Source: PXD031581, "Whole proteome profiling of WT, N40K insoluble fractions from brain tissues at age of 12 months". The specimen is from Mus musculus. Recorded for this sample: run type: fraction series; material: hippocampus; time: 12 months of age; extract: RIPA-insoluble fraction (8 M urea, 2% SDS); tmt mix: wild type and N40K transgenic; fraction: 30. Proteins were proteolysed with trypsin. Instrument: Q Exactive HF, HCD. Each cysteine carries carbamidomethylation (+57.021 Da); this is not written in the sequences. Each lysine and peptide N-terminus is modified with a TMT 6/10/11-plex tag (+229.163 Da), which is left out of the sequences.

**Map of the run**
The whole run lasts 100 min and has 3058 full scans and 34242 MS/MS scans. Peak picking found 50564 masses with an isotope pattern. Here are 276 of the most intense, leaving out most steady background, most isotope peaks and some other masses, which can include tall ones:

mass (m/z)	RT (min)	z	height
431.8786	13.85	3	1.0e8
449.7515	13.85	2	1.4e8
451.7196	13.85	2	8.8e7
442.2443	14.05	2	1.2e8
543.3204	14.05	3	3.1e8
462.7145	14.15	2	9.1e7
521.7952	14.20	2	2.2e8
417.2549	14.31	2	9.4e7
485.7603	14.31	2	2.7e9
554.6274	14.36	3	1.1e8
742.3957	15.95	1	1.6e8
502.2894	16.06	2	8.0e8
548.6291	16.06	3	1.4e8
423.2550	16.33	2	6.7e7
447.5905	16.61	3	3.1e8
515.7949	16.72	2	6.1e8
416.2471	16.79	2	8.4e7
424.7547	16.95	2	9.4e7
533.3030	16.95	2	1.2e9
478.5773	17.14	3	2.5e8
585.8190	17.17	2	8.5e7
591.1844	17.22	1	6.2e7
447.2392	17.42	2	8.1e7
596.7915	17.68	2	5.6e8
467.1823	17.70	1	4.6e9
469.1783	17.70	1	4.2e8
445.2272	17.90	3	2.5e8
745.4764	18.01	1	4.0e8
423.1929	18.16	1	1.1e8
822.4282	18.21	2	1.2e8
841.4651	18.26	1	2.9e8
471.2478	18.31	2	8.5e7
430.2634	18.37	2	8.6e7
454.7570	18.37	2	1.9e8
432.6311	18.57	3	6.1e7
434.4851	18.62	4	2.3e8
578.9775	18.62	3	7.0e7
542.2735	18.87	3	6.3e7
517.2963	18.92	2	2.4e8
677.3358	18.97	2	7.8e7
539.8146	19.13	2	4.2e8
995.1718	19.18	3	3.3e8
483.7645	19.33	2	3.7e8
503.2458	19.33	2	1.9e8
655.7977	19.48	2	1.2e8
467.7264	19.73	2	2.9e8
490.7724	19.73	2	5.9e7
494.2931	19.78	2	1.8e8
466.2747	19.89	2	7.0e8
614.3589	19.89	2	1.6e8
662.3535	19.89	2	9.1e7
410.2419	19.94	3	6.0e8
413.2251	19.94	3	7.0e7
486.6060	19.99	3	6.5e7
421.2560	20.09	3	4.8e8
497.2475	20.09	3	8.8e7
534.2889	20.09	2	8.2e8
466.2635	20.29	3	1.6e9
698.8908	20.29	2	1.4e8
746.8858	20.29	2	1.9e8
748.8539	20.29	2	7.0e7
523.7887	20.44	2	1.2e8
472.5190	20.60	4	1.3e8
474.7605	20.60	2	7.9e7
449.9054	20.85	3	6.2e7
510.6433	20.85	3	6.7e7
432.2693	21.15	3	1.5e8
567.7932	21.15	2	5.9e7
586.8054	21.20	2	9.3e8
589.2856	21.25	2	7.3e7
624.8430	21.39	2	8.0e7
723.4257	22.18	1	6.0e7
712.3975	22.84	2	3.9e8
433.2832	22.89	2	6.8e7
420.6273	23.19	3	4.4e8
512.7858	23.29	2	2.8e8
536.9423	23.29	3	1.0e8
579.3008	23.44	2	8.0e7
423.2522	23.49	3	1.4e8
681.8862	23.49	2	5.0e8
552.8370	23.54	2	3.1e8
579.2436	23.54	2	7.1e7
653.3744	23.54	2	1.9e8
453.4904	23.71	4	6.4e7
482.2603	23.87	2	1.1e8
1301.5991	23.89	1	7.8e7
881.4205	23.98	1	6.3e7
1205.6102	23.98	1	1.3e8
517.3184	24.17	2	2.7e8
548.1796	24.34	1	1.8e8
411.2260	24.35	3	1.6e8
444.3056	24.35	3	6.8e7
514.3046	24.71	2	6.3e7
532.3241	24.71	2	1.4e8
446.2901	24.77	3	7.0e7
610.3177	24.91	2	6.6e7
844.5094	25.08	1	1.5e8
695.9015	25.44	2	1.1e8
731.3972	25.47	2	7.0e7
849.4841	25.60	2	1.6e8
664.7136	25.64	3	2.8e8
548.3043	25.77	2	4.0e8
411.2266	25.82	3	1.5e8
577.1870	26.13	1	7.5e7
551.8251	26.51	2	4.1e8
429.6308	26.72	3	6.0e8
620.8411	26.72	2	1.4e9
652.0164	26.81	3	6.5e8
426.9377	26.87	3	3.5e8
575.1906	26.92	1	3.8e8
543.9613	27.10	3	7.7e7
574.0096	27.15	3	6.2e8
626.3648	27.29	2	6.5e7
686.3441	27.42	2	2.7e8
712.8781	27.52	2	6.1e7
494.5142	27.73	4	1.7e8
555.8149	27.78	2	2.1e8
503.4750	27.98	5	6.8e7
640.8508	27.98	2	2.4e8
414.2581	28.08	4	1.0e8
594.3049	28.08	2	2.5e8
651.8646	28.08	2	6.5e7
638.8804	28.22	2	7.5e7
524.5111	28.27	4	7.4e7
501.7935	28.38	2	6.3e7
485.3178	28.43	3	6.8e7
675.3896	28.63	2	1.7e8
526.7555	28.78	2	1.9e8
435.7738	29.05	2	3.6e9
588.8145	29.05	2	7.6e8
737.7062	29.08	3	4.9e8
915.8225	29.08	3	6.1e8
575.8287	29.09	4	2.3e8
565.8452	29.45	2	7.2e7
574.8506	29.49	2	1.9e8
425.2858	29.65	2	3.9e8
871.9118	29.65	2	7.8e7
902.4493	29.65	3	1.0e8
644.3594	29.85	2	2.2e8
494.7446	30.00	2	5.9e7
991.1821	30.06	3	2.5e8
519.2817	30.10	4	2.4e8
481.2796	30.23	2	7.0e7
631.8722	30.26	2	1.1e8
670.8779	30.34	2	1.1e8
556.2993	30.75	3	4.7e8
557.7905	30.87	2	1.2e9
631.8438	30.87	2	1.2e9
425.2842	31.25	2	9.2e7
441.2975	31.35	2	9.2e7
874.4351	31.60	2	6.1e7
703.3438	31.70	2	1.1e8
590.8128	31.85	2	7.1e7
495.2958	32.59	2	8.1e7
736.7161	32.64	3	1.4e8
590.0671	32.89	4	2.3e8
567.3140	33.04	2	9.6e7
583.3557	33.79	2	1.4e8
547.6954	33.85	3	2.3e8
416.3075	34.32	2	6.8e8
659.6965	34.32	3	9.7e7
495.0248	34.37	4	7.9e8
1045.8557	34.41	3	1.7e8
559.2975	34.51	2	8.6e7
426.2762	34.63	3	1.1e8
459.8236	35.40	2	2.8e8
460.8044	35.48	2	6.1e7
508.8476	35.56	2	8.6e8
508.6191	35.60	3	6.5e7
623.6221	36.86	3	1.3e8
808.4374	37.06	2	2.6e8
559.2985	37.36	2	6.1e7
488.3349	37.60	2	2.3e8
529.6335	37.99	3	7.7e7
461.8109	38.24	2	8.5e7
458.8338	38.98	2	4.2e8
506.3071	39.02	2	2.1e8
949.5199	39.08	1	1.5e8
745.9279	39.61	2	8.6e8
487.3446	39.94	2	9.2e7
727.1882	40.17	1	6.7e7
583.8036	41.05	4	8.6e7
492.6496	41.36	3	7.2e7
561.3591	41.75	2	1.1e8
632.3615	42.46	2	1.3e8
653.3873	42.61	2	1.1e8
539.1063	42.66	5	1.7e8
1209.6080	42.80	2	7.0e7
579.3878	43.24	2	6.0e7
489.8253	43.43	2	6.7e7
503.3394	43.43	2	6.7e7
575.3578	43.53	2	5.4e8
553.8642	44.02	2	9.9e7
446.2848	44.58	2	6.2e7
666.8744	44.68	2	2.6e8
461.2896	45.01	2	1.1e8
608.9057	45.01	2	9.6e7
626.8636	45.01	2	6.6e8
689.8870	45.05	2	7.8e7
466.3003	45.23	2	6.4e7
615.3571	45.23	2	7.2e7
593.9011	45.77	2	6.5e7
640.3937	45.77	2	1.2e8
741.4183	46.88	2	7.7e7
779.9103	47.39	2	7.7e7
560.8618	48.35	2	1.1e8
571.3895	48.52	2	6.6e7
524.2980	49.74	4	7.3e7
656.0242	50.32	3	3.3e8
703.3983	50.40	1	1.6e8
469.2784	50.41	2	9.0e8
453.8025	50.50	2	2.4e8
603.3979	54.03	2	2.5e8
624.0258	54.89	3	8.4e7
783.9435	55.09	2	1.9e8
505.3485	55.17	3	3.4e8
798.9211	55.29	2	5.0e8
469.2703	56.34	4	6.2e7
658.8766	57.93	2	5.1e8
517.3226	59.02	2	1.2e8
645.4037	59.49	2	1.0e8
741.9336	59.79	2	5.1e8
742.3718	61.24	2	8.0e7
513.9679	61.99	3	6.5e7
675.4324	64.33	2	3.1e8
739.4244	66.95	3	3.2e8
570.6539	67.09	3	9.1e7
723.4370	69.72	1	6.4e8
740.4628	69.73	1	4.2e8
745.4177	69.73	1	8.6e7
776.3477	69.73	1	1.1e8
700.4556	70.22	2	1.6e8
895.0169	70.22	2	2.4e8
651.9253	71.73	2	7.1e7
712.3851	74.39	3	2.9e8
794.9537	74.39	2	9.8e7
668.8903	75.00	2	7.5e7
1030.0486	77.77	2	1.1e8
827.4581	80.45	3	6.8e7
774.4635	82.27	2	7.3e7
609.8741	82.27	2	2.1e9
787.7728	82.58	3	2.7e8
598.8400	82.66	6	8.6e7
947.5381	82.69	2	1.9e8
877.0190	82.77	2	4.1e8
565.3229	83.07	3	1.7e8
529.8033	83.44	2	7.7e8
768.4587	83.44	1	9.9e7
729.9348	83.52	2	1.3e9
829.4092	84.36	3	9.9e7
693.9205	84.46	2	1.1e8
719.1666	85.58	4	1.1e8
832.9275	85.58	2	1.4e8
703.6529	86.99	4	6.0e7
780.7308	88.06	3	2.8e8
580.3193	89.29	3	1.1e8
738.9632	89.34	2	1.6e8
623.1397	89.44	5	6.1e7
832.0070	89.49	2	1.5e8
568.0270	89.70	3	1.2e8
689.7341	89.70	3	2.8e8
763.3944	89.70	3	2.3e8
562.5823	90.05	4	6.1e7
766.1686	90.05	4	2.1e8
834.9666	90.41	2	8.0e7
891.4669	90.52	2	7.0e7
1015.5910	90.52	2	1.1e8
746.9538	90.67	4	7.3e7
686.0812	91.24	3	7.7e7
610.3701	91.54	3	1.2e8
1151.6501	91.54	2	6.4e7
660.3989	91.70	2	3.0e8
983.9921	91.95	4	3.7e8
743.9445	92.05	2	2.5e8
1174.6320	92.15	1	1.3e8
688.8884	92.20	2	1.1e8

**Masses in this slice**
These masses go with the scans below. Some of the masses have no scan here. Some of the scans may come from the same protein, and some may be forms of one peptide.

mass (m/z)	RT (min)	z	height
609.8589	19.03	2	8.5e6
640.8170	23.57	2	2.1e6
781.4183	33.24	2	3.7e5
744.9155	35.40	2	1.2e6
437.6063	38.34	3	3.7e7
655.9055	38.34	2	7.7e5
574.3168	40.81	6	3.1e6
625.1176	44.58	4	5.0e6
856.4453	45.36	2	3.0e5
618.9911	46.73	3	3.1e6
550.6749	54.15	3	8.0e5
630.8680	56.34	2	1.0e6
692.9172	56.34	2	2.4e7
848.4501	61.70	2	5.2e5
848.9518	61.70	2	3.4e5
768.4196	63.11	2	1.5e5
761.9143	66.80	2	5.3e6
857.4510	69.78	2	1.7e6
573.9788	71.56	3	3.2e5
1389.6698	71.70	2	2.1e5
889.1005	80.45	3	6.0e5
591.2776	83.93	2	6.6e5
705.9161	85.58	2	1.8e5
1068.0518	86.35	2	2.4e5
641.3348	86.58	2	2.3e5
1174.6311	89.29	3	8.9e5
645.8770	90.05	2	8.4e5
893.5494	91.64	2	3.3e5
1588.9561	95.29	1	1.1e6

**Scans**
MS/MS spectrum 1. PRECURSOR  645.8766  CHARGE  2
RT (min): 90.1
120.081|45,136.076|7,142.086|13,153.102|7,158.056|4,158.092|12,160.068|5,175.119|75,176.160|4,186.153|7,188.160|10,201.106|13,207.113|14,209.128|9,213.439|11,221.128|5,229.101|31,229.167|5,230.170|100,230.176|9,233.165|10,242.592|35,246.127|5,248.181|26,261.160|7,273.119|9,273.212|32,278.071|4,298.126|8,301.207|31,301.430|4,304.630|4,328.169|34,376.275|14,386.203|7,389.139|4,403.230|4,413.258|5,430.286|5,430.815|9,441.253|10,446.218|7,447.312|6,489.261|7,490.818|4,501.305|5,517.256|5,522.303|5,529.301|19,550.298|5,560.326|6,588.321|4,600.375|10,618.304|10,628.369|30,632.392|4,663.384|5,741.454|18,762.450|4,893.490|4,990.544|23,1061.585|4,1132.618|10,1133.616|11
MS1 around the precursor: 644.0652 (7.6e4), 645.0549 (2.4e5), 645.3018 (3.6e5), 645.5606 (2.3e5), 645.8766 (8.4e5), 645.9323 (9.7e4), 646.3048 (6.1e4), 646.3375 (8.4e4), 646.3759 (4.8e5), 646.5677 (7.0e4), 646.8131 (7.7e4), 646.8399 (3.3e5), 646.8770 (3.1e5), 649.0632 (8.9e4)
Peak annotations: 175.119 [y1]; 403.230 [y3]; 550.298 [y4]; 663.384 [y5]; 762.450 [y6]; 893.490 [y7]; 990.544 [y8]; 301.207 [b1]; 529.301 [b3]; 628.369 [b4]; 741.454 [b5]; 158.092 [y1-NH3]; 273.119 [y2-NH3]; 386.203 [y3-NH3]; 273.212 [a1]; 501.305 [a3]; 600.375 [a4]; 328.169 [int PMV]; 441.253 [int PMVL]; 588.321 [int PMVLF]; 120.081 [imm. F]; 230.170 [intact tag]
Sequence: APMVLFLDR (99%)
Protein: Ryanodine receptor 3 (Ryr3, A2AGL3)

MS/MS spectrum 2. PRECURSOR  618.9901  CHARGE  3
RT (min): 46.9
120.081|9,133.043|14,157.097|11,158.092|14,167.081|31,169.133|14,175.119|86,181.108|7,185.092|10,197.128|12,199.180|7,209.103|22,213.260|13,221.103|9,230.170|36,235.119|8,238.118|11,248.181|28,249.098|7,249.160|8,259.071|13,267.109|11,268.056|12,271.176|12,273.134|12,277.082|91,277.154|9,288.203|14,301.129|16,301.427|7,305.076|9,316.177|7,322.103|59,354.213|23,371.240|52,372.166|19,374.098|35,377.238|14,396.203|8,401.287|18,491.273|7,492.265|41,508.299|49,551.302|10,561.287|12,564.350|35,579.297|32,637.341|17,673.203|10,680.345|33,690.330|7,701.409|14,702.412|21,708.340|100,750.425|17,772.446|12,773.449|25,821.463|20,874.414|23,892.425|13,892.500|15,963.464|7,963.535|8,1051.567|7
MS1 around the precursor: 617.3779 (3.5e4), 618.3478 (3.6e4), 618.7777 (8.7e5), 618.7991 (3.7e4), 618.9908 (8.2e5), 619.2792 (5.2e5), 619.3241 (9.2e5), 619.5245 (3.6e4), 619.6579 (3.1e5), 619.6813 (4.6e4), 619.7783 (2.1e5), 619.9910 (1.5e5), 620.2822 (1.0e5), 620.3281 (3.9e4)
Peak annotations: 175.119 [y1]; 371.240 [y3]; 508.299 [y4]; 637.341 [y5]; 750.425 [y6]; 821.463 [y7]; 892.500 [y8]; 963.535 [y9]; 377.238 [b1]; 492.265 [b2]; 579.297 [b3]; 708.340 [b4]; 892.425 [b6]; 963.464 [b7]; 158.092 [y1-NH3]; 354.213 [y3-NH3]; 491.273 [y4-NH3]; 561.287 [b3-H2O]; 690.330 [b4-H2O]; 874.414 [b6-H2O]; 551.302 [a3]; 680.345 [a4]; 157.097 [int PS-CO]; 167.081 [int PS-H2O]; 169.133 [int PV-CO]; 185.092 [int PS]; 197.128 [int PV]; 235.119 [int HP]; 249.098 [int EH-H2O]; 267.109 [int EH]; 120.081 [imm. F]; 230.170 [intact tag]
Sequence: FDSEPSAAALEHPVR (99%)
Protein: Protein SON (Son, Q9QX47)

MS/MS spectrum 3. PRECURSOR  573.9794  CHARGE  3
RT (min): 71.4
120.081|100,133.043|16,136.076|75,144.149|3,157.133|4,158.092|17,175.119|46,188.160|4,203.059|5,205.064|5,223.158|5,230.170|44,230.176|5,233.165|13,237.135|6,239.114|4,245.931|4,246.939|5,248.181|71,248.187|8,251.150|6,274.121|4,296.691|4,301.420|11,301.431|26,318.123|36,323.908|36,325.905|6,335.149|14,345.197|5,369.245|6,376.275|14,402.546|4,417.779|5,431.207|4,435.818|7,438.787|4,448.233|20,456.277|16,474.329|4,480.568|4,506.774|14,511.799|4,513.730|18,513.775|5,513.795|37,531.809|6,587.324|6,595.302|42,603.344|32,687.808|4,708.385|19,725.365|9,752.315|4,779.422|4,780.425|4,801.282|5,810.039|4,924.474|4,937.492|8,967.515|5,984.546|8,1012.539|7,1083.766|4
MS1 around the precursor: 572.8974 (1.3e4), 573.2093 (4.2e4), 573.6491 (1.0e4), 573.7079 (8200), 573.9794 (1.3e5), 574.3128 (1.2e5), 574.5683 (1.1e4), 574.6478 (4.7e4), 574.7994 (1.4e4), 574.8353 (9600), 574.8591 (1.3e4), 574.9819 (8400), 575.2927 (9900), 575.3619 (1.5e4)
Peak annotations: 175.119 [y1]; 335.149 [y2]; 448.233 [y3]; 595.302 [y4]; 708.385 [y5]; 779.422 [y6]; 937.492 [y8]; 1012.539 [b7]; 506.774 [b7^2]; 158.092 [y1-NH3]; 318.123 [y2-NH3]; 431.207 [y3-NH3]; 456.277 [b2-NH3]; 603.344 [b3-NH3]; 924.474 [b6-NH3]; 984.546 [a7]; 274.121 [int LC]; 120.081 [imm. F]; 133.043 [imm. C(cam)]; 136.076 [imm. Y]; 230.170 [intact tag]
Sequence: RSFYGTALFLCR (99%)
Protein: Fatty acid synthase (Fasn, P19096)

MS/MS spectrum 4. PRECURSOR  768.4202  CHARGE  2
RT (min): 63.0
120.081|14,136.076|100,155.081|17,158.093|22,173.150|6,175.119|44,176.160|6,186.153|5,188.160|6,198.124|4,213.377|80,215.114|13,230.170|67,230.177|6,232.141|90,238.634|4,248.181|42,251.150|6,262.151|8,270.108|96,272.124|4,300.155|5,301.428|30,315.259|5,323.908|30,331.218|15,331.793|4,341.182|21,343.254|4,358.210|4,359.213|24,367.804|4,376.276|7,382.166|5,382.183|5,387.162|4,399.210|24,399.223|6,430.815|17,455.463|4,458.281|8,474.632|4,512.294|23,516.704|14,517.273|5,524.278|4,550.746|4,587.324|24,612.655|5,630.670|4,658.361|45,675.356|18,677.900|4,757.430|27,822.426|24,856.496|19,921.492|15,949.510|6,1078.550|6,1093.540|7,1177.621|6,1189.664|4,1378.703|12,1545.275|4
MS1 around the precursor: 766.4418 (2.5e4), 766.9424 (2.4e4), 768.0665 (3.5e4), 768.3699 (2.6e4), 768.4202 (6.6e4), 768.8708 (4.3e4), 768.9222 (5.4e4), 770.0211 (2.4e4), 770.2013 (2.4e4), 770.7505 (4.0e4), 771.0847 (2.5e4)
Peak annotations: 175.119 [y1]; 232.141 [y2]; 517.273 [y5]; 949.510 [y9]; 1078.550 [y10]; 1177.621 [y11]; 359.213 [b1]; 458.281 [b2]; 587.324 [b3]; 658.361 [b4]; 757.430 [b5]; 856.496 [b6]; 1189.664 [b9]; 158.093 [y1-NH3]; 215.114 [y2-NH3]; 387.162 [y4-NH3]; 331.218 [a1]; 300.155 [int VEA]; 399.223 [int VEAV]; 136.076 [imm. Y]; 230.170 [intact tag]
Sequence: EVEAVVYLGDGR (99%)
Protein: 2-(3-amino-3-carboxypropyl)histidine synthase subunit 1 (Dph1, Q5NCQ5)

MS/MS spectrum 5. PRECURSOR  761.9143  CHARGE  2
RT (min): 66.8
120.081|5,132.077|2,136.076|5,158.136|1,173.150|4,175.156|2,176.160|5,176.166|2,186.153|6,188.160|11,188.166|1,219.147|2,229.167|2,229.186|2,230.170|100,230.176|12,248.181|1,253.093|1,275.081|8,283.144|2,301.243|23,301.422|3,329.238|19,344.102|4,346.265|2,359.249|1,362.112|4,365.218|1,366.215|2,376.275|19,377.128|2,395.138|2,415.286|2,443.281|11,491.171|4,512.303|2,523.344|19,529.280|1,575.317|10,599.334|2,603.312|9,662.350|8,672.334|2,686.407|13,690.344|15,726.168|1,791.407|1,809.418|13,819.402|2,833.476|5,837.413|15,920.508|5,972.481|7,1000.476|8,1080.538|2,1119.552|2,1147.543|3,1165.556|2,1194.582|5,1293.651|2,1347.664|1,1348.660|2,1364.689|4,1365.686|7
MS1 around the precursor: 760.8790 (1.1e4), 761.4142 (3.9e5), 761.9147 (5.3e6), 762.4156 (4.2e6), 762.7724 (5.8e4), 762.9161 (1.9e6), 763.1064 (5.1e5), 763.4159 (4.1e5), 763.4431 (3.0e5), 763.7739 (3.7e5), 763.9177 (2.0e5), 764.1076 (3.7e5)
Peak annotations: 376.275 [y1]; 523.344 [y2]; 686.407 [y3]; 833.476 [y4]; 920.508 [y5]; 1080.538 [y6]; 1194.582 [y7]; 329.238 [b1]; 443.281 [b2]; 603.312 [b3]; 690.344 [b4]; 837.413 [b5]; 1000.476 [b6]; 1147.543 [b7]; 359.249 [y1-NH3]; 672.334 [b4-H2O]; 819.402 [b5-H2O]; 301.243 [a1]; 415.286 [a2]; 575.317 [a3]; 662.350 [a4]; 809.418 [a5]; 972.481 [a6]; 1119.552 [a7]; 275.081 [int NC]; 344.102 [int NCS-H2O]; 362.112 [int NCS]; 377.128 [int CSF-H2O]; 395.138 [int CSF]; 120.081 [imm. F]; 136.076 [imm. Y]; 230.170 [intact tag]
Sequence: VNCSFYFK (99%)
Protein: Splicing factor U2AF 35 kDa subunit (U2af1, Q9D883) (or a close relative)

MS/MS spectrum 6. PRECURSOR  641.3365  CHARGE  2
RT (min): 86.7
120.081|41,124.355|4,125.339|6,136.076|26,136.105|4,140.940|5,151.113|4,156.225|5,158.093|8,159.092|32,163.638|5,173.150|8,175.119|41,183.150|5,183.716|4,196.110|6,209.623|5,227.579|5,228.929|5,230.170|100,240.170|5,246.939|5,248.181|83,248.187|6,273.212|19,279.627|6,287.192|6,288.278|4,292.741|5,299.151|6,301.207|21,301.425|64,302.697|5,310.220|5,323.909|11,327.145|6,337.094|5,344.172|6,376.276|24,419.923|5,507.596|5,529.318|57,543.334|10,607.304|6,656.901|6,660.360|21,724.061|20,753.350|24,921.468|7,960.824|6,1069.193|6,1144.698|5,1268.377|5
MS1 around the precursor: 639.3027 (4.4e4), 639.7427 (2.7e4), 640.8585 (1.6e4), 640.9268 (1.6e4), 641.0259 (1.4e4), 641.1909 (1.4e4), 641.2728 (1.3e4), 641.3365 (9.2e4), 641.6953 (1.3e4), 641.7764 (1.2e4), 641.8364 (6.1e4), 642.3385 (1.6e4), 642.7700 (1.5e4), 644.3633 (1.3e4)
Peak annotations: 175.119 [y1]; 753.350 [y5]; 301.207 [b1]; 529.318 [b3]; 660.360 [b4]; 921.468 [b6]; 158.093 [y1-NH3]; 344.172 [y2-NH3]; 273.212 [a1]; 120.081 [imm. F]; 159.092 [imm. W]; 230.170 [intact tag]
Sequence: ALDMFNWR (95%)
Protein: Intraflagellar transport protein 140 homolog (Ift140, E9PY46)

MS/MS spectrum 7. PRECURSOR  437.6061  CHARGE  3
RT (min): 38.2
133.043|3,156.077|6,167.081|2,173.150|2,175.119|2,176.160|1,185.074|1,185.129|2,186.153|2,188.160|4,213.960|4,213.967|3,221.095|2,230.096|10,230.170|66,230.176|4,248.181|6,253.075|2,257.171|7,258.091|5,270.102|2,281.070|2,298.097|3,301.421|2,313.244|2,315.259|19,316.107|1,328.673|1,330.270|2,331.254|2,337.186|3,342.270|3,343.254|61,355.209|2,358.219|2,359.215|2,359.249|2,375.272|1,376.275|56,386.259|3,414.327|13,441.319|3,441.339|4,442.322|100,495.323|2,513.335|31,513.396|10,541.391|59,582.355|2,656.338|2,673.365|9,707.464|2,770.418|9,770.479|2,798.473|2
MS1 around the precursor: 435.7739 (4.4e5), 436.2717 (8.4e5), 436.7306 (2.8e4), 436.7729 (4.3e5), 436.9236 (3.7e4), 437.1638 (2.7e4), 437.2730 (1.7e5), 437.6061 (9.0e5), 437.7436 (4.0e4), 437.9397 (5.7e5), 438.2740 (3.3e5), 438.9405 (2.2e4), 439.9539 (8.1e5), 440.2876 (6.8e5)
Peak annotations: 376.275 [y1]; 513.335 [y2]; 257.171 [y2^2]; 673.365 [y3]; 337.186 [y3^2]; 770.418 [y4]; 343.254 [b1]; 442.322 [b2]; 541.391 [b3]; 798.473 [b5]; 359.249 [y1-NH3]; 495.323 [y2-H2O]; 656.338 [y3-NH3]; 328.673 [y3-NH3^2]; 315.259 [a1]; 414.327 [a2]; 513.396 [a3]; 770.479 [a5]; 230.096 [int PC-CO]; 258.091 [int PC]; 270.102 [int CH-CO]; 298.097 [int CH]; 133.043 [imm. C(cam)]; 230.170 [intact tag]
Sequence: LVVPCHK (99%)
Protein: Tyrosine-protein kinase Fyn (Fyn, P39688)

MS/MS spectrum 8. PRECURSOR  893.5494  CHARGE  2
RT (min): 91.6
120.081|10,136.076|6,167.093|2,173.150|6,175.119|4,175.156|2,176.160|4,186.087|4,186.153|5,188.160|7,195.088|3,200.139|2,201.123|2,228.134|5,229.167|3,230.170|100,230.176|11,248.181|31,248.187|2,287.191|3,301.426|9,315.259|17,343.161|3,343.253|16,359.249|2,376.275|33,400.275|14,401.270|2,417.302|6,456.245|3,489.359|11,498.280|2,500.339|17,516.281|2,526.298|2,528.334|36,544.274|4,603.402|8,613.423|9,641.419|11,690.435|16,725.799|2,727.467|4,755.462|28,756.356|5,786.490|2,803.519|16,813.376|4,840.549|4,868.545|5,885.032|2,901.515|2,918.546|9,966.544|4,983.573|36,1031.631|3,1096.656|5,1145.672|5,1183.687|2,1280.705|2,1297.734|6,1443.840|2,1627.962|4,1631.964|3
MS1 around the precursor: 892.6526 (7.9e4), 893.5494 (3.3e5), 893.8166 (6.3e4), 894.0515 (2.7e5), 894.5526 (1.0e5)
Peak annotations: 376.275 [y1]; 489.359 [y2]; 603.402 [y3]; 690.435 [y4]; 803.519 [y5]; 918.546 [y6]; 1031.631 [y7]; 1145.672 [y8]; 1443.840 [y11]; 343.253 [b1]; 400.275 [b2]; 528.334 [b3]; 641.419 [b4]; 755.462 [b5]; 868.545 [b6]; 983.573 [b7]; 1096.656 [b8]; 1183.687 [b9]; 1297.734 [b10]; 359.249 [y1-NH3]; 786.490 [y5-NH3]; 901.515 [y6-NH3]; 966.544 [b7-NH3]; 1280.705 [b10-NH3]; 315.259 [a1]; 500.339 [a3]; 613.423 [a4]; 727.467 [a5]; 840.549 [a6]; 885.032 [precursor-NH3^2]; 186.087 [int GQ]; 200.139 [int LN-CO]; 201.123 [int IS]; 228.134 [int LN]; 343.161 [int NID]; 456.245 [int LNID]; 230.170 [intact tag]
Sequence: LGQLNIDISNIK (99%)
Protein: Glycerol kinase (Gk, Q64516)

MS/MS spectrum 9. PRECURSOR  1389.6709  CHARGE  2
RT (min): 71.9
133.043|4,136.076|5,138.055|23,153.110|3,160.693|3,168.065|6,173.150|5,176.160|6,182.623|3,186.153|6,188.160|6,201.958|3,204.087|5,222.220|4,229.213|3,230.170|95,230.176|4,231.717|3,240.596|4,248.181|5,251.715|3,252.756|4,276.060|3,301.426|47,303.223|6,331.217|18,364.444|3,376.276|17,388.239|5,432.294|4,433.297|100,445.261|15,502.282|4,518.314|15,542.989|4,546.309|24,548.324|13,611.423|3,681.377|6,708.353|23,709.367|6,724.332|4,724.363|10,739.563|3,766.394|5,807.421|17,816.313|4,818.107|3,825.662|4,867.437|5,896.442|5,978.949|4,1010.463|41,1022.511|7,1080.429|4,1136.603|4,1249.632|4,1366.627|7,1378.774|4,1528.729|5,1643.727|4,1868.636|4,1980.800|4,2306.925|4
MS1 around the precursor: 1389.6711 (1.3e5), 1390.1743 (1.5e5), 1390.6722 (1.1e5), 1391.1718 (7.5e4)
Peak annotations: 376.276 [y1]; 433.297 [y2]; 548.324 [y3]; 708.353 [y4]; 807.421 [y5]; 1022.511 [y7]; 1249.632 [y9]; 331.217 [b1]; 388.239 [b2]; 445.261 [b3]; 546.309 [b4]; 709.367 [b5]; 766.394 [b6]; 1010.463 [b8]; 1366.627 [b12]; 1643.727 [b14]; 303.223 [a1]; 518.314 [a4]; 681.377 [a5]; 133.043 [imm. C(cam)]; 136.076 [imm. Y]; 230.170 [intact tag]
Sequence: TGGTYGEDLGADYNLSQVCDGK (99%)
Protein: Fatty acid synthase (Fasn, P19096)

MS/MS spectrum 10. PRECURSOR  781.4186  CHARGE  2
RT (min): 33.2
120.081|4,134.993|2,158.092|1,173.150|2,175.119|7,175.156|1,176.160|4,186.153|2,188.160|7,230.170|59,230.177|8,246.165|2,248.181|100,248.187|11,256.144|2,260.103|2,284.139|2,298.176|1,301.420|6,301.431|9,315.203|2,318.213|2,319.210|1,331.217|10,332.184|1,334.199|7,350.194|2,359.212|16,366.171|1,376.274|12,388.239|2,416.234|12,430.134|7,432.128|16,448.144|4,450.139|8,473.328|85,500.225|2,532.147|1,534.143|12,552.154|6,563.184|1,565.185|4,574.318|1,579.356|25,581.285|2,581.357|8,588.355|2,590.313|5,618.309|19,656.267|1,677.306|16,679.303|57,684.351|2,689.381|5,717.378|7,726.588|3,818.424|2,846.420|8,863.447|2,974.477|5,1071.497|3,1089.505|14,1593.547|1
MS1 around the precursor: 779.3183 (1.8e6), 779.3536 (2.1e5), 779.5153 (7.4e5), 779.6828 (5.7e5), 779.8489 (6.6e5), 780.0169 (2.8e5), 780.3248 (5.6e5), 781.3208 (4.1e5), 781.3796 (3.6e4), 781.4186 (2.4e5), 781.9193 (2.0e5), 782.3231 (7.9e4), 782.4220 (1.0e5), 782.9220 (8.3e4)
Peak annotations: 376.274 [y1]; 473.328 [y2]; 588.355 [y3]; 359.212 [b1]; 416.234 [b2]; 618.309 [b3]; 717.378 [b4]; 846.420 [b5]; 974.477 [b6]; 1089.505 [b7]; 350.194 [y4-NH3^2]; 1071.497 [b7-H2O]; 331.217 [a1]; 388.239 [a2]; 590.313 [a3]; 689.381 [a4]; 818.424 [a5]; 230.170 [intact tag]
Sequence: EGW(ox)VEQDPK (90%)
Protein: Glycerol kinase (Gk, Q64516) (or a close relative)

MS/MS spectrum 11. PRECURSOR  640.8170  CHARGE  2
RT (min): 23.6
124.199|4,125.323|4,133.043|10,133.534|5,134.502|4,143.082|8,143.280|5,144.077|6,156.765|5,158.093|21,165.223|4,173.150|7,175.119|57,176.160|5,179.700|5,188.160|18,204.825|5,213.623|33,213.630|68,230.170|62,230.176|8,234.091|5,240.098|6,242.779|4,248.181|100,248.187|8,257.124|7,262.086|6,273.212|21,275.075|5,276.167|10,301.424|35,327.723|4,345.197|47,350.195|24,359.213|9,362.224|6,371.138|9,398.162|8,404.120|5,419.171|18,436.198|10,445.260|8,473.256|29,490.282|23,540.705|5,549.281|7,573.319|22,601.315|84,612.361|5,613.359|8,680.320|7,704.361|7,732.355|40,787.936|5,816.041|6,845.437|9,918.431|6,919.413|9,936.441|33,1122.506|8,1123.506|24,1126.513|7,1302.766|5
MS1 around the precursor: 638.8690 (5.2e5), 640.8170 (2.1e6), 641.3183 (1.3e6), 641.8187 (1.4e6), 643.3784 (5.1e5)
Peak annotations: 175.119 [y1]; 276.167 [y2]; 436.198 [y3]; 549.281 [y4]; 680.320 [y5]; 936.441 [y7]; 345.197 [b1]; 473.256 [b2]; 601.315 [b3]; 732.355 [b4]; 845.437 [b5]; 158.093 [y1-NH3]; 419.171 [y3-NH3]; 918.431 [y7-H2O]; 919.413 [y7-NH3]; 445.260 [a2]; 573.319 [a3]; 704.361 [a4]; 133.043 [imm. C(cam)]; 230.170 [intact tag]
Sequence: DQQMLCTR (99%)
Protein: Dickkopf-related protein 3 (Dkk3, Q9QUN9)

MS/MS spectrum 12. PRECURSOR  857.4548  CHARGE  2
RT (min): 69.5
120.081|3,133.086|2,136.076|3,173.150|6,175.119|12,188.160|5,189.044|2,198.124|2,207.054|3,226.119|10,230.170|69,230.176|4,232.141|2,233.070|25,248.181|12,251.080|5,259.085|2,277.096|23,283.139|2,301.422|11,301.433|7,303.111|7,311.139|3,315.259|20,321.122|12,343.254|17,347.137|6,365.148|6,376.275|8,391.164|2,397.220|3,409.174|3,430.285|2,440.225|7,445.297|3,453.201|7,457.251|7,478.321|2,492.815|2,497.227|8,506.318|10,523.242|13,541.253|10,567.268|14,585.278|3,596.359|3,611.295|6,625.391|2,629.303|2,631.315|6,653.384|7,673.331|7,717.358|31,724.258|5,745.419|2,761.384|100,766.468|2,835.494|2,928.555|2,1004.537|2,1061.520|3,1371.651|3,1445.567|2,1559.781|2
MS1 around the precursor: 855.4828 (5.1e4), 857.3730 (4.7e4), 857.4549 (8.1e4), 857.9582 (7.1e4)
Peak annotations: 175.119 [y1]; 232.141 [y2]; 457.251 [y4]; 631.315 [y6]; 1061.520 [y10]; 1371.651 [y12]; 343.254 [b1]; 506.318 [b2]; 653.384 [b3]; 766.468 [b4]; 440.225 [y4-NH3]; 835.494 [b5-H2O]; 315.259 [a1]; 478.321 [a2]; 625.391 [a3]; 120.081 [imm. F]; 136.076 [imm. Y]; 230.170 [intact tag]
Sequence: IYFLSTESSPQGR (99%)
Protein: Inactive dipeptidyl peptidase 10 (Dpp10, Q6NXK7)

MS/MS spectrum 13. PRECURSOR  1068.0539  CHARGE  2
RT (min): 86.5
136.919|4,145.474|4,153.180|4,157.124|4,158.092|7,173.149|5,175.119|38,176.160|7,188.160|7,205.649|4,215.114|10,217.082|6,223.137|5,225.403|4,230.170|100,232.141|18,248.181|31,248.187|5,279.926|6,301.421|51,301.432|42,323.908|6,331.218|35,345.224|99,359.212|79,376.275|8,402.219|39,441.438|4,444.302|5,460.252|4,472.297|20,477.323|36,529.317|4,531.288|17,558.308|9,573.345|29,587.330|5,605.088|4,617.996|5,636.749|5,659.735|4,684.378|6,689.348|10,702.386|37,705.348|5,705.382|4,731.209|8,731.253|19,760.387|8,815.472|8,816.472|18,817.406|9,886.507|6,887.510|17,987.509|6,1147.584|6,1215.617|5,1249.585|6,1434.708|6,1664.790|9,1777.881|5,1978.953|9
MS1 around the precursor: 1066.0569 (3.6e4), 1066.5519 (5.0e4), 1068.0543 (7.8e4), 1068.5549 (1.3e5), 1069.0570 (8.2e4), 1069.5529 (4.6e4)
Peak annotations: 175.119 [y1]; 232.141 [y2]; 345.224 [y3]; 460.252 [y4]; 531.288 [y5]; 1249.585 [y12]; 359.212 [b1]; 472.297 [b2]; 573.345 [b3]; 702.386 [b4]; 815.472 [b5]; 886.507 [b6]; 1147.584 [b8]; 158.092 [y1-NH3]; 215.114 [y2-NH3]; 684.378 [b4-H2O]; 331.218 [a1]; 444.302 [a2]; 217.082 [int SE]; 230.170 [intact tag]
Sequence: EITELATCAAVSEADIGR (90%)
Protein: Protein SON (Son, Q9QX47)

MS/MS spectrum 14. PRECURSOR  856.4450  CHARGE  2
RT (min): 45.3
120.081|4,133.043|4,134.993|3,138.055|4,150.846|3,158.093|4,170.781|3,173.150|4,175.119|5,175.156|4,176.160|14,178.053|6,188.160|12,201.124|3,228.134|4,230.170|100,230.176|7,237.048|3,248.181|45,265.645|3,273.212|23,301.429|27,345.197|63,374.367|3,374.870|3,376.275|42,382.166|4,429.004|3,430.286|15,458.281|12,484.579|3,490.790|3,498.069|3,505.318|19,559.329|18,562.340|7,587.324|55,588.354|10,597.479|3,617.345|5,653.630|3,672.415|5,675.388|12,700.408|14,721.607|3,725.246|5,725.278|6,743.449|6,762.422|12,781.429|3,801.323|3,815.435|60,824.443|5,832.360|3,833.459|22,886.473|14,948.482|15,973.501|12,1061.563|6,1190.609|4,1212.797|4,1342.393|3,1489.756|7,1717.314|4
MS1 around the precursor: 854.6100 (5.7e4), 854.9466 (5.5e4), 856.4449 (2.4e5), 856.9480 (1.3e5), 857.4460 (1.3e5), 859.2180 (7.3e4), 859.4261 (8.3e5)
Peak annotations: 376.275 [y1]; 505.318 [y2]; 345.197 [b1]; 458.281 [b2]; 587.324 [b3]; 700.408 [b4]; 815.435 [b5]; 886.473 [b6]; 973.501 [b7]; 588.354 [y3-CH4SO]; 675.388 [y4-CH4SO]; 762.422 [y5-CH4SO]; 833.459 [y6-CH4SO]; 948.482 [y7-CH4SO]; 1061.563 [y8-CH4SO]; 1190.609 [y9-CH4SO]; 430.286 [a2]; 559.329 [a3]; 672.415 [a4]; 824.443 [precursor-CH4SO^2]; 230.170 [intact tag]
Sequence: DLELDASSM(ox)EK (99%)
Protein: Ryanodine receptor 3 (Ryr3, A2AGL3)

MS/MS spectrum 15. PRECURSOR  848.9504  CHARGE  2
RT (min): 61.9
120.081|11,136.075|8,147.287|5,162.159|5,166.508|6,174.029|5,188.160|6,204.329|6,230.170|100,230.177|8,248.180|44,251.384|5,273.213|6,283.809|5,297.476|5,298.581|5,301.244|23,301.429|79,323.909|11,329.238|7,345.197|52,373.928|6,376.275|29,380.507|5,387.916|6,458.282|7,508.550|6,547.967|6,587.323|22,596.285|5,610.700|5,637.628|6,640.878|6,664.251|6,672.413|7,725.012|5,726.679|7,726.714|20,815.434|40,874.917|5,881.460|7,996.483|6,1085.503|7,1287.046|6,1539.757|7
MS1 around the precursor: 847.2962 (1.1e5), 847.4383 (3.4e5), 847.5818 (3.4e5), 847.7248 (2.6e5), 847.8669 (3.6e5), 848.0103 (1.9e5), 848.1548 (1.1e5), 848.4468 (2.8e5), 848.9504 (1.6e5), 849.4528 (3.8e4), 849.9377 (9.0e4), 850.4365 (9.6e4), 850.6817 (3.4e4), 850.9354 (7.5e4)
Peak annotations: 376.275 [y1]; 881.460 [y6]; 996.483 [y7]; 345.197 [b1]; 458.282 [b2]; 587.323 [b3]; 815.434 [b5]; 230.170 [intact tag]
Sequence: DLELDASSMEK at M+1 (99%)
Protein: Ryanodine receptor 3 (Ryr3, A2AGL3)

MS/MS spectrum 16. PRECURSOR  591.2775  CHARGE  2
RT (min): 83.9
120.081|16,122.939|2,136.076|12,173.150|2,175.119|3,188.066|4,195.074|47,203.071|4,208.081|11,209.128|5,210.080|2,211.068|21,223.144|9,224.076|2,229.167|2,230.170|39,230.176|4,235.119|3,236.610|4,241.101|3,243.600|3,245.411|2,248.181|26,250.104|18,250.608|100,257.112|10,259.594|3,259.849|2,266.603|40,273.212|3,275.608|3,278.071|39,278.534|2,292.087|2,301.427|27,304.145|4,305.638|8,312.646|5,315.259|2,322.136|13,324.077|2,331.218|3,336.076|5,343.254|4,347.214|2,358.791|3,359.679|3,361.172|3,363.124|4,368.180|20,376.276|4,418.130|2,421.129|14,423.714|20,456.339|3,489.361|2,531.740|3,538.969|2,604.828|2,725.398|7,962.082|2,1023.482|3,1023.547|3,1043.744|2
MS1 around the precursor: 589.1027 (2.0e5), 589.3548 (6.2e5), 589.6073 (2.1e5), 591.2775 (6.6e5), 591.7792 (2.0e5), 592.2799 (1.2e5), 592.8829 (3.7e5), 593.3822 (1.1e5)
Peak annotations: none
Sequence: no reliable match

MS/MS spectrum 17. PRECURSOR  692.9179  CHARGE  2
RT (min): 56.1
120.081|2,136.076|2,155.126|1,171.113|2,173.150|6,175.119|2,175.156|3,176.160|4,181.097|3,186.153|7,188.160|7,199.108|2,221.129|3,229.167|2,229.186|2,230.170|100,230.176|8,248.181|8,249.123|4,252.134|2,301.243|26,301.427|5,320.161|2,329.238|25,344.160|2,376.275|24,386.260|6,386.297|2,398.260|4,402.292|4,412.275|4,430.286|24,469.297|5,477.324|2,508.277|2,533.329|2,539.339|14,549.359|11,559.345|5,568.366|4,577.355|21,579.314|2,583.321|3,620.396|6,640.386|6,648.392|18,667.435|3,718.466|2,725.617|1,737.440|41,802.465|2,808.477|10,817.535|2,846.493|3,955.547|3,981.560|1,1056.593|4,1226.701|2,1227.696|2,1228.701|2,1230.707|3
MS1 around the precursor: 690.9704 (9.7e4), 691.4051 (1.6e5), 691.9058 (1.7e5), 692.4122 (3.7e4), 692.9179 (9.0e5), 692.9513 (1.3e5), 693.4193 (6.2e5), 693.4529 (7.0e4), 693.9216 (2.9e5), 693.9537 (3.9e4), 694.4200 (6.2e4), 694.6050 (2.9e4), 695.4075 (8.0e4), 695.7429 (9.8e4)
Peak annotations: 376.275 [y1]; 539.339 [y2]; 640.386 [y3]; 737.440 [y4]; 808.477 [y5]; 955.547 [y6]; 1056.593 [y7]; 329.238 [b1]; 430.286 [b2]; 577.355 [b3]; 648.392 [b4]; 846.493 [b6]; 412.275 [b2-H2O]; 559.345 [b3-H2O]; 301.243 [a1]; 402.292 [a2]; 549.359 [a3]; 620.396 [a4]; 171.113 [int PT-CO]; 181.097 [int PT-H2O]; 199.108 [int PT]; 221.129 [int TF-CO]; 249.123 [int TF]; 320.161 [int TFA]; 120.081 [imm. F]; 136.076 [imm. Y]; 230.170 [intact tag]
Sequence: VTFAPTYK (99%)
Protein: Synaptojanin-1 (Synj1, Q8CHC4)

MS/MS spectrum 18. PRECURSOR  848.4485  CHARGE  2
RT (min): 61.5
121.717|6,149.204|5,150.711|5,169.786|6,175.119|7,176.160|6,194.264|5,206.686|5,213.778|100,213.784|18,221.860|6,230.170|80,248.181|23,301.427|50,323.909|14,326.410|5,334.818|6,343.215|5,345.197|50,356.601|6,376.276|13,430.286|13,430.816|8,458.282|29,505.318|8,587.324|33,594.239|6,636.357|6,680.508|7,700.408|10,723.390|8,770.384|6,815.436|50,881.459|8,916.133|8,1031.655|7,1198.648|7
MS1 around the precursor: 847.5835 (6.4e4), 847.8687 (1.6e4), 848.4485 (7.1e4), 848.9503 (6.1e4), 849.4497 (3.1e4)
Against scan 14, the neutral mass is about 15.99 Da lighter. Shared peaks include scan 14's b1, b2, b3, b4, b5, y1 and y2.
Peak annotations: 376.276 [y1]; 505.318 [y2]; 636.357 [y3]; 723.390 [y4]; 881.459 [y6]; 345.197 [b1]; 458.282 [b2]; 587.324 [b3]; 700.408 [b4]; 815.436 [b5]; 430.286 [a2]; 230.170 [intact tag]
Sequence: DLELDASSMEK (99%)
Protein: Ryanodine receptor 3 (Ryr3, A2AGL3)

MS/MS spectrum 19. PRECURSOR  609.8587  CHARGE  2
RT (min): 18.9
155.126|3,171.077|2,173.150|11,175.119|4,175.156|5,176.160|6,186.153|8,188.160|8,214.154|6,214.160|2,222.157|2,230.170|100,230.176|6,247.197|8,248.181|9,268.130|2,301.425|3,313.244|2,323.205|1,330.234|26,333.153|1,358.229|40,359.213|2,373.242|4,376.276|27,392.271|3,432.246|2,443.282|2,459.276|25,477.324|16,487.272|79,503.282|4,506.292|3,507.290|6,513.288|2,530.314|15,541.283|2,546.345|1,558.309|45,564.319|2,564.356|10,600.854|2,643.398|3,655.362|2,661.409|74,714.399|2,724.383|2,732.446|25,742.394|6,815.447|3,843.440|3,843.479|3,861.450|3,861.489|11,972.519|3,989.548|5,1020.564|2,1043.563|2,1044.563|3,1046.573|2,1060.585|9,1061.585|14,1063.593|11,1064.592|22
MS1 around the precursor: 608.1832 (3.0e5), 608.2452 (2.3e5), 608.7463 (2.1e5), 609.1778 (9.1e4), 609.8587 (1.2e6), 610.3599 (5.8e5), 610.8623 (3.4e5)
Peak annotations: 376.276 [y1]; 477.324 [y2]; 564.356 [y3]; 661.409 [y4]; 732.446 [y5]; 861.489 [y6]; 358.229 [b1]; 487.272 [b2]; 558.309 [b3]; 655.362 [b4]; 742.394 [b5]; 843.440 [b6]; 546.345 [y3-H2O]; 643.398 [y4-H2O]; 843.479 [y6-H2O]; 541.283 [b3-NH3]; 724.383 [b5-H2O]; 330.234 [a1]; 459.276 [a2]; 530.314 [a3]; 714.399 [a5]; 815.447 [a6]; 600.854 [precursor-H2O^2]; 230.170 [intact tag]
Sequence: QEAPSTK (99%)
Protein: Neural cell adhesion molecule 1 (Ncam1, P13595)

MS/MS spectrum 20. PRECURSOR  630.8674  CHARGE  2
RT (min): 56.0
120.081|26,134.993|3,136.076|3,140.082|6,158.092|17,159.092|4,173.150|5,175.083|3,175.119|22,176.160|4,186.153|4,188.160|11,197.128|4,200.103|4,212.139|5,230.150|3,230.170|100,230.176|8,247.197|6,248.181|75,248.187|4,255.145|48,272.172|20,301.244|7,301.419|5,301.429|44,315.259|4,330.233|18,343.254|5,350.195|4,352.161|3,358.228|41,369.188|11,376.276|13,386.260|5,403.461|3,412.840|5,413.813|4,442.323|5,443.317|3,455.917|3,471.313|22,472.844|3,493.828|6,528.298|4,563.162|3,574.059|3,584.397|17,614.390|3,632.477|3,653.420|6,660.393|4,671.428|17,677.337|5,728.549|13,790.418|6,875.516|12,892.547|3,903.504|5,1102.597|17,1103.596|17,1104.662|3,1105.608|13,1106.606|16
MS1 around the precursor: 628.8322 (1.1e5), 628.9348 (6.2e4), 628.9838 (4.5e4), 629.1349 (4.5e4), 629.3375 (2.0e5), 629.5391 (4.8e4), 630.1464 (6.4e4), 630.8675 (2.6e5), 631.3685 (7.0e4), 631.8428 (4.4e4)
Peak annotations: 175.119 [y1]; 272.172 [y2]; 677.337 [y6]; 790.418 [y7]; 903.504 [y8]; 358.228 [b1]; 471.313 [b2]; 584.397 [b3]; 671.428 [b4]; 875.516 [b6]; 158.092 [y1-NH3]; 255.145 [y2-NH3]; 369.188 [y3-NH3]; 653.420 [b4-H2O]; 330.233 [a1]; 443.317 [a2]; 120.081 [imm. F]; 230.170 [intact tag]
Sequence: QLLSFGNPR (99%)
Protein: Tyrosine-protein kinase Fyn (Fyn, P39688)

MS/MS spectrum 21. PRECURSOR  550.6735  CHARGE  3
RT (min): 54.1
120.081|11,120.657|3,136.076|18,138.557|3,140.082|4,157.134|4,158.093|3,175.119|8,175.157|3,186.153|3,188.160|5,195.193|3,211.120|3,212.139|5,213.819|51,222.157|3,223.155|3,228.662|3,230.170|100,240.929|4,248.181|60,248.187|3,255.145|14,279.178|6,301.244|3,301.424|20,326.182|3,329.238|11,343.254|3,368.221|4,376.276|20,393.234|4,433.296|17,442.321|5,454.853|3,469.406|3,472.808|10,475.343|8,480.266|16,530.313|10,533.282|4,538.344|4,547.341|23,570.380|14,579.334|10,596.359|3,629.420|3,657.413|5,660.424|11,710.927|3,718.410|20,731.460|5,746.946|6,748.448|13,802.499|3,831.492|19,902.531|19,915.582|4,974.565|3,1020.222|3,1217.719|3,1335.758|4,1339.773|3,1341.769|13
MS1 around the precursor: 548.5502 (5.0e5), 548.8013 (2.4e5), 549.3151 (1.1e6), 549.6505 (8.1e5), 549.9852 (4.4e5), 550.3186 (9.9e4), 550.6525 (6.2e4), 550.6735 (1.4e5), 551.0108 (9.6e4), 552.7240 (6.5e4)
Peak annotations: 376.276 [y1]; 433.296 [y2]; 547.341 [y3]; 660.424 [y4]; 731.460 [y5]; 802.499 [y6]; 915.582 [y7]; 393.234 [b1]; 480.266 [b2]; 579.334 [b3]; 368.221 [b4^2]; 1217.719 [b9]; 530.313 [y3-NH3]; 718.410 [b4-NH3]; 831.492 [b5-NH3]; 902.531 [b6-NH3]; 136.076 [imm. Y]; 230.170 [intact tag]
Sequence: YSVRLAALNGK (99%)
Protein: Neural cell adhesion molecule 1 (Ncam1, P13595)

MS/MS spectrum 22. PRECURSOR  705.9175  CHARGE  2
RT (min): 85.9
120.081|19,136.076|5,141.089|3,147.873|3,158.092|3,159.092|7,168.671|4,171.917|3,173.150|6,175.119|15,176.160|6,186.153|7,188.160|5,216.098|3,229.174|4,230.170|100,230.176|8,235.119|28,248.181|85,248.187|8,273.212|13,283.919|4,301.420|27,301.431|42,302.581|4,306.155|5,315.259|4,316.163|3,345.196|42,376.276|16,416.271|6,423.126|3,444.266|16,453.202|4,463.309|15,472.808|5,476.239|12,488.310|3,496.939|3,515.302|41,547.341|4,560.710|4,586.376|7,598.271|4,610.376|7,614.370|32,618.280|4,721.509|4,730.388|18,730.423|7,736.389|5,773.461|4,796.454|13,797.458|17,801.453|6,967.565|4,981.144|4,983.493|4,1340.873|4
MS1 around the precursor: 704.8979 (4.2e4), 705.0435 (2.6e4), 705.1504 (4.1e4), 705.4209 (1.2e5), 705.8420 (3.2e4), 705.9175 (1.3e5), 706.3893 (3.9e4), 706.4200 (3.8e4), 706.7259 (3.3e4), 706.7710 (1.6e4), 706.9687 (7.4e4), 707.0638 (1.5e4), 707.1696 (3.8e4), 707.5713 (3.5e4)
Peak annotations: 376.276 [y1]; 463.309 [y2]; 610.376 [y3]; 796.454 [y4]; 345.196 [b1]; 444.266 [b2]; 515.302 [b3]; 614.370 [b4]; 416.271 [a2]; 586.376 [a4]; 120.081 [imm. F]; 159.092 [imm. W]; 230.170 [intact tag]; 797.458 [y4 isotope]
Sequence: DVAVWFSK at M+1 (99%)
Protein: Ryanodine receptor 3 (Ryr3, A2AGL3)

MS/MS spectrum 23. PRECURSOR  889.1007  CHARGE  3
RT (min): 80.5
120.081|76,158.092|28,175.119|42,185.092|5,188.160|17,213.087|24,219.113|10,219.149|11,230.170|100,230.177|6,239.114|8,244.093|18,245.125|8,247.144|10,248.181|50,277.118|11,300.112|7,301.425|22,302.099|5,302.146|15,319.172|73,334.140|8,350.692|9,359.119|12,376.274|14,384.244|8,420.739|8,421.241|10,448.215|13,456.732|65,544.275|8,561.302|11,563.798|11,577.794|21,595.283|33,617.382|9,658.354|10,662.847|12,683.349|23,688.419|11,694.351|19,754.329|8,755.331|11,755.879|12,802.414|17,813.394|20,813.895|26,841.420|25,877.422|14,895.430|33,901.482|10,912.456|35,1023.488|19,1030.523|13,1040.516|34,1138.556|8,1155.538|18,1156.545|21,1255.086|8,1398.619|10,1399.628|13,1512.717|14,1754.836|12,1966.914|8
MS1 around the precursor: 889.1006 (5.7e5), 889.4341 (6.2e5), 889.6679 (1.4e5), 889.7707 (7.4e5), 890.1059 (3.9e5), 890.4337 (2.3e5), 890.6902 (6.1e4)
Peak annotations: 175.119 [y1]; 319.172 [y3]; 448.215 [y4]; 595.283 [y5]; 694.351 [y6]; 841.420 [y7]; 1040.516 [y9]; 1155.538 [y10]; 1398.619 [y13]; 384.244 [b2]; 544.275 [b3]; 350.692 [b4^2]; 912.456 [b6]; 456.732 [b6^2]; 577.794 [b8^2]; 662.847 [b10^2]; 755.879 [b12^2]; 813.394 [b13^2]; 877.422 [b14^2]; 158.092 [y1-NH3]; 245.125 [y2-NH3]; 302.146 [y3-NH3]; 1023.488 [y9-NH3]; 683.349 [b4-NH3]; 895.430 [b6-NH3]; 185.092 [int PD-CO]; 213.087 [int PD]; 219.113 [int AF]; 219.149 [int FV-CO]; 244.093 [int DQ]; 247.144 [int FV]; 277.118 [int FE]; 302.099 [int ADD]; 334.140 [int FEG]; 359.119 [int DDQ]; 120.081 [imm. F]; 230.170 [intact tag]; 813.895 [b13^2 isotope]; 1156.545 [y10 isotope]; 1399.628 [y13 isotope]
Sequence: PGCRPDIELGADDQAFVFEGSR (99%)
Protein: Ryanodine receptor 3 (Ryr3, A2AGL3)

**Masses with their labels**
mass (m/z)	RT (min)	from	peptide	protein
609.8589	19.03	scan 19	QEAPSTK	Ncam1
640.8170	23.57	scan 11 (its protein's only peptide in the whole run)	DQQMLCTR	Dkk3 (rests on one peptide)
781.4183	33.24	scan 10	EGW(ox)VEQDPK	Gk (or a close relative)
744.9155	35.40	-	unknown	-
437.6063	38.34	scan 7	LVVPCHK	Fyn
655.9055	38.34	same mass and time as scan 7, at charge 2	LVVPCHK	Fyn
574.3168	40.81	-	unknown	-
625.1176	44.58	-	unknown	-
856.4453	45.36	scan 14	DLELDASSM(ox)EK	Ryr3
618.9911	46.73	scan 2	FDSEPSAAALEHPVR	Son
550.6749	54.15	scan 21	YSVRLAALNGK	Ncam1
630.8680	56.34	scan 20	QLLSFGNPR	Fyn
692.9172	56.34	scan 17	VTFAPTYK	Synj1
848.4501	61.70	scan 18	DLELDASSMEK	Ryr3
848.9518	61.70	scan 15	DLELDASSMEK at M+1	Ryr3
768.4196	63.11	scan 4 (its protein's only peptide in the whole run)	EVEAVVYLGDGR	Dph1 (rests on one peptide)
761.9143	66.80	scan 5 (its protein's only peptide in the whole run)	VNCSFYFK	U2af1 (or a close relative) (rests on one peptide)
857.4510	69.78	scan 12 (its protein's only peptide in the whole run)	IYFLSTESSPQGR	Dpp10 (rests on one peptide)
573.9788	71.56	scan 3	RSFYGTALFLCR	Fasn
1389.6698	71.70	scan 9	TGGTYGEDLGADYNLSQVCDGK	Fasn
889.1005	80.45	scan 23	PGCRPDIELGADDQAFVFEGSR	Ryr3
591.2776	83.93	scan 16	unknown	-
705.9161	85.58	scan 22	DVAVWFSK at M+1	Ryr3
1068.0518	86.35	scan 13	EITELATCAAVSEADIGR	Son
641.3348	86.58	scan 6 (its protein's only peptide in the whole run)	ALDMFNWR	Ift140 (rests on one peptide)
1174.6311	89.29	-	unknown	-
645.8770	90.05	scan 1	APMVLFLDR	Ryr3
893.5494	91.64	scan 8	LGQLNIDISNIK	Gk
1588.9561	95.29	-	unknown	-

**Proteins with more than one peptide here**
- Scans 1, 14, 15, 18, 22 and 23: 4 peptides of Ryanodine receptor 3 (Ryr3, A2AGL3). These scans cover residues 1106-1127, 1232-1239, 2361-2369 and 2802-2812 of its 4863 residues.
- Scans 2 and 13: 2 peptides of Protein SON (Son, Q9QX47). These scans cover residues 156-170 and 1603-1620 of its 2444 residues.
- Scans 3 and 9: 2 peptides of Fatty acid synthase (Fasn, P19096). These scans cover residues 1387-1398 and 2443-2464 of its 2504 residues.
- Scans 7 and 20: 2 peptides of Tyrosine-protein kinase Fyn (Fyn, P39688). These scans cover residues 162-170 and 242-248 of its 537 residues.
- Scans 8 and 10: 2 peptides of Glycerol kinase (Gk, Q64516). These scans cover residues 50-58 and 75-86 of its 559 residues. 1 of the peptides could also come from a close relative.
- Scans 19 and 21: 2 peptides of Neural cell adhesion molecule 1 (Ncam1, P13595). These scans cover residues 573-583 and 975-981 of its 1115 residues.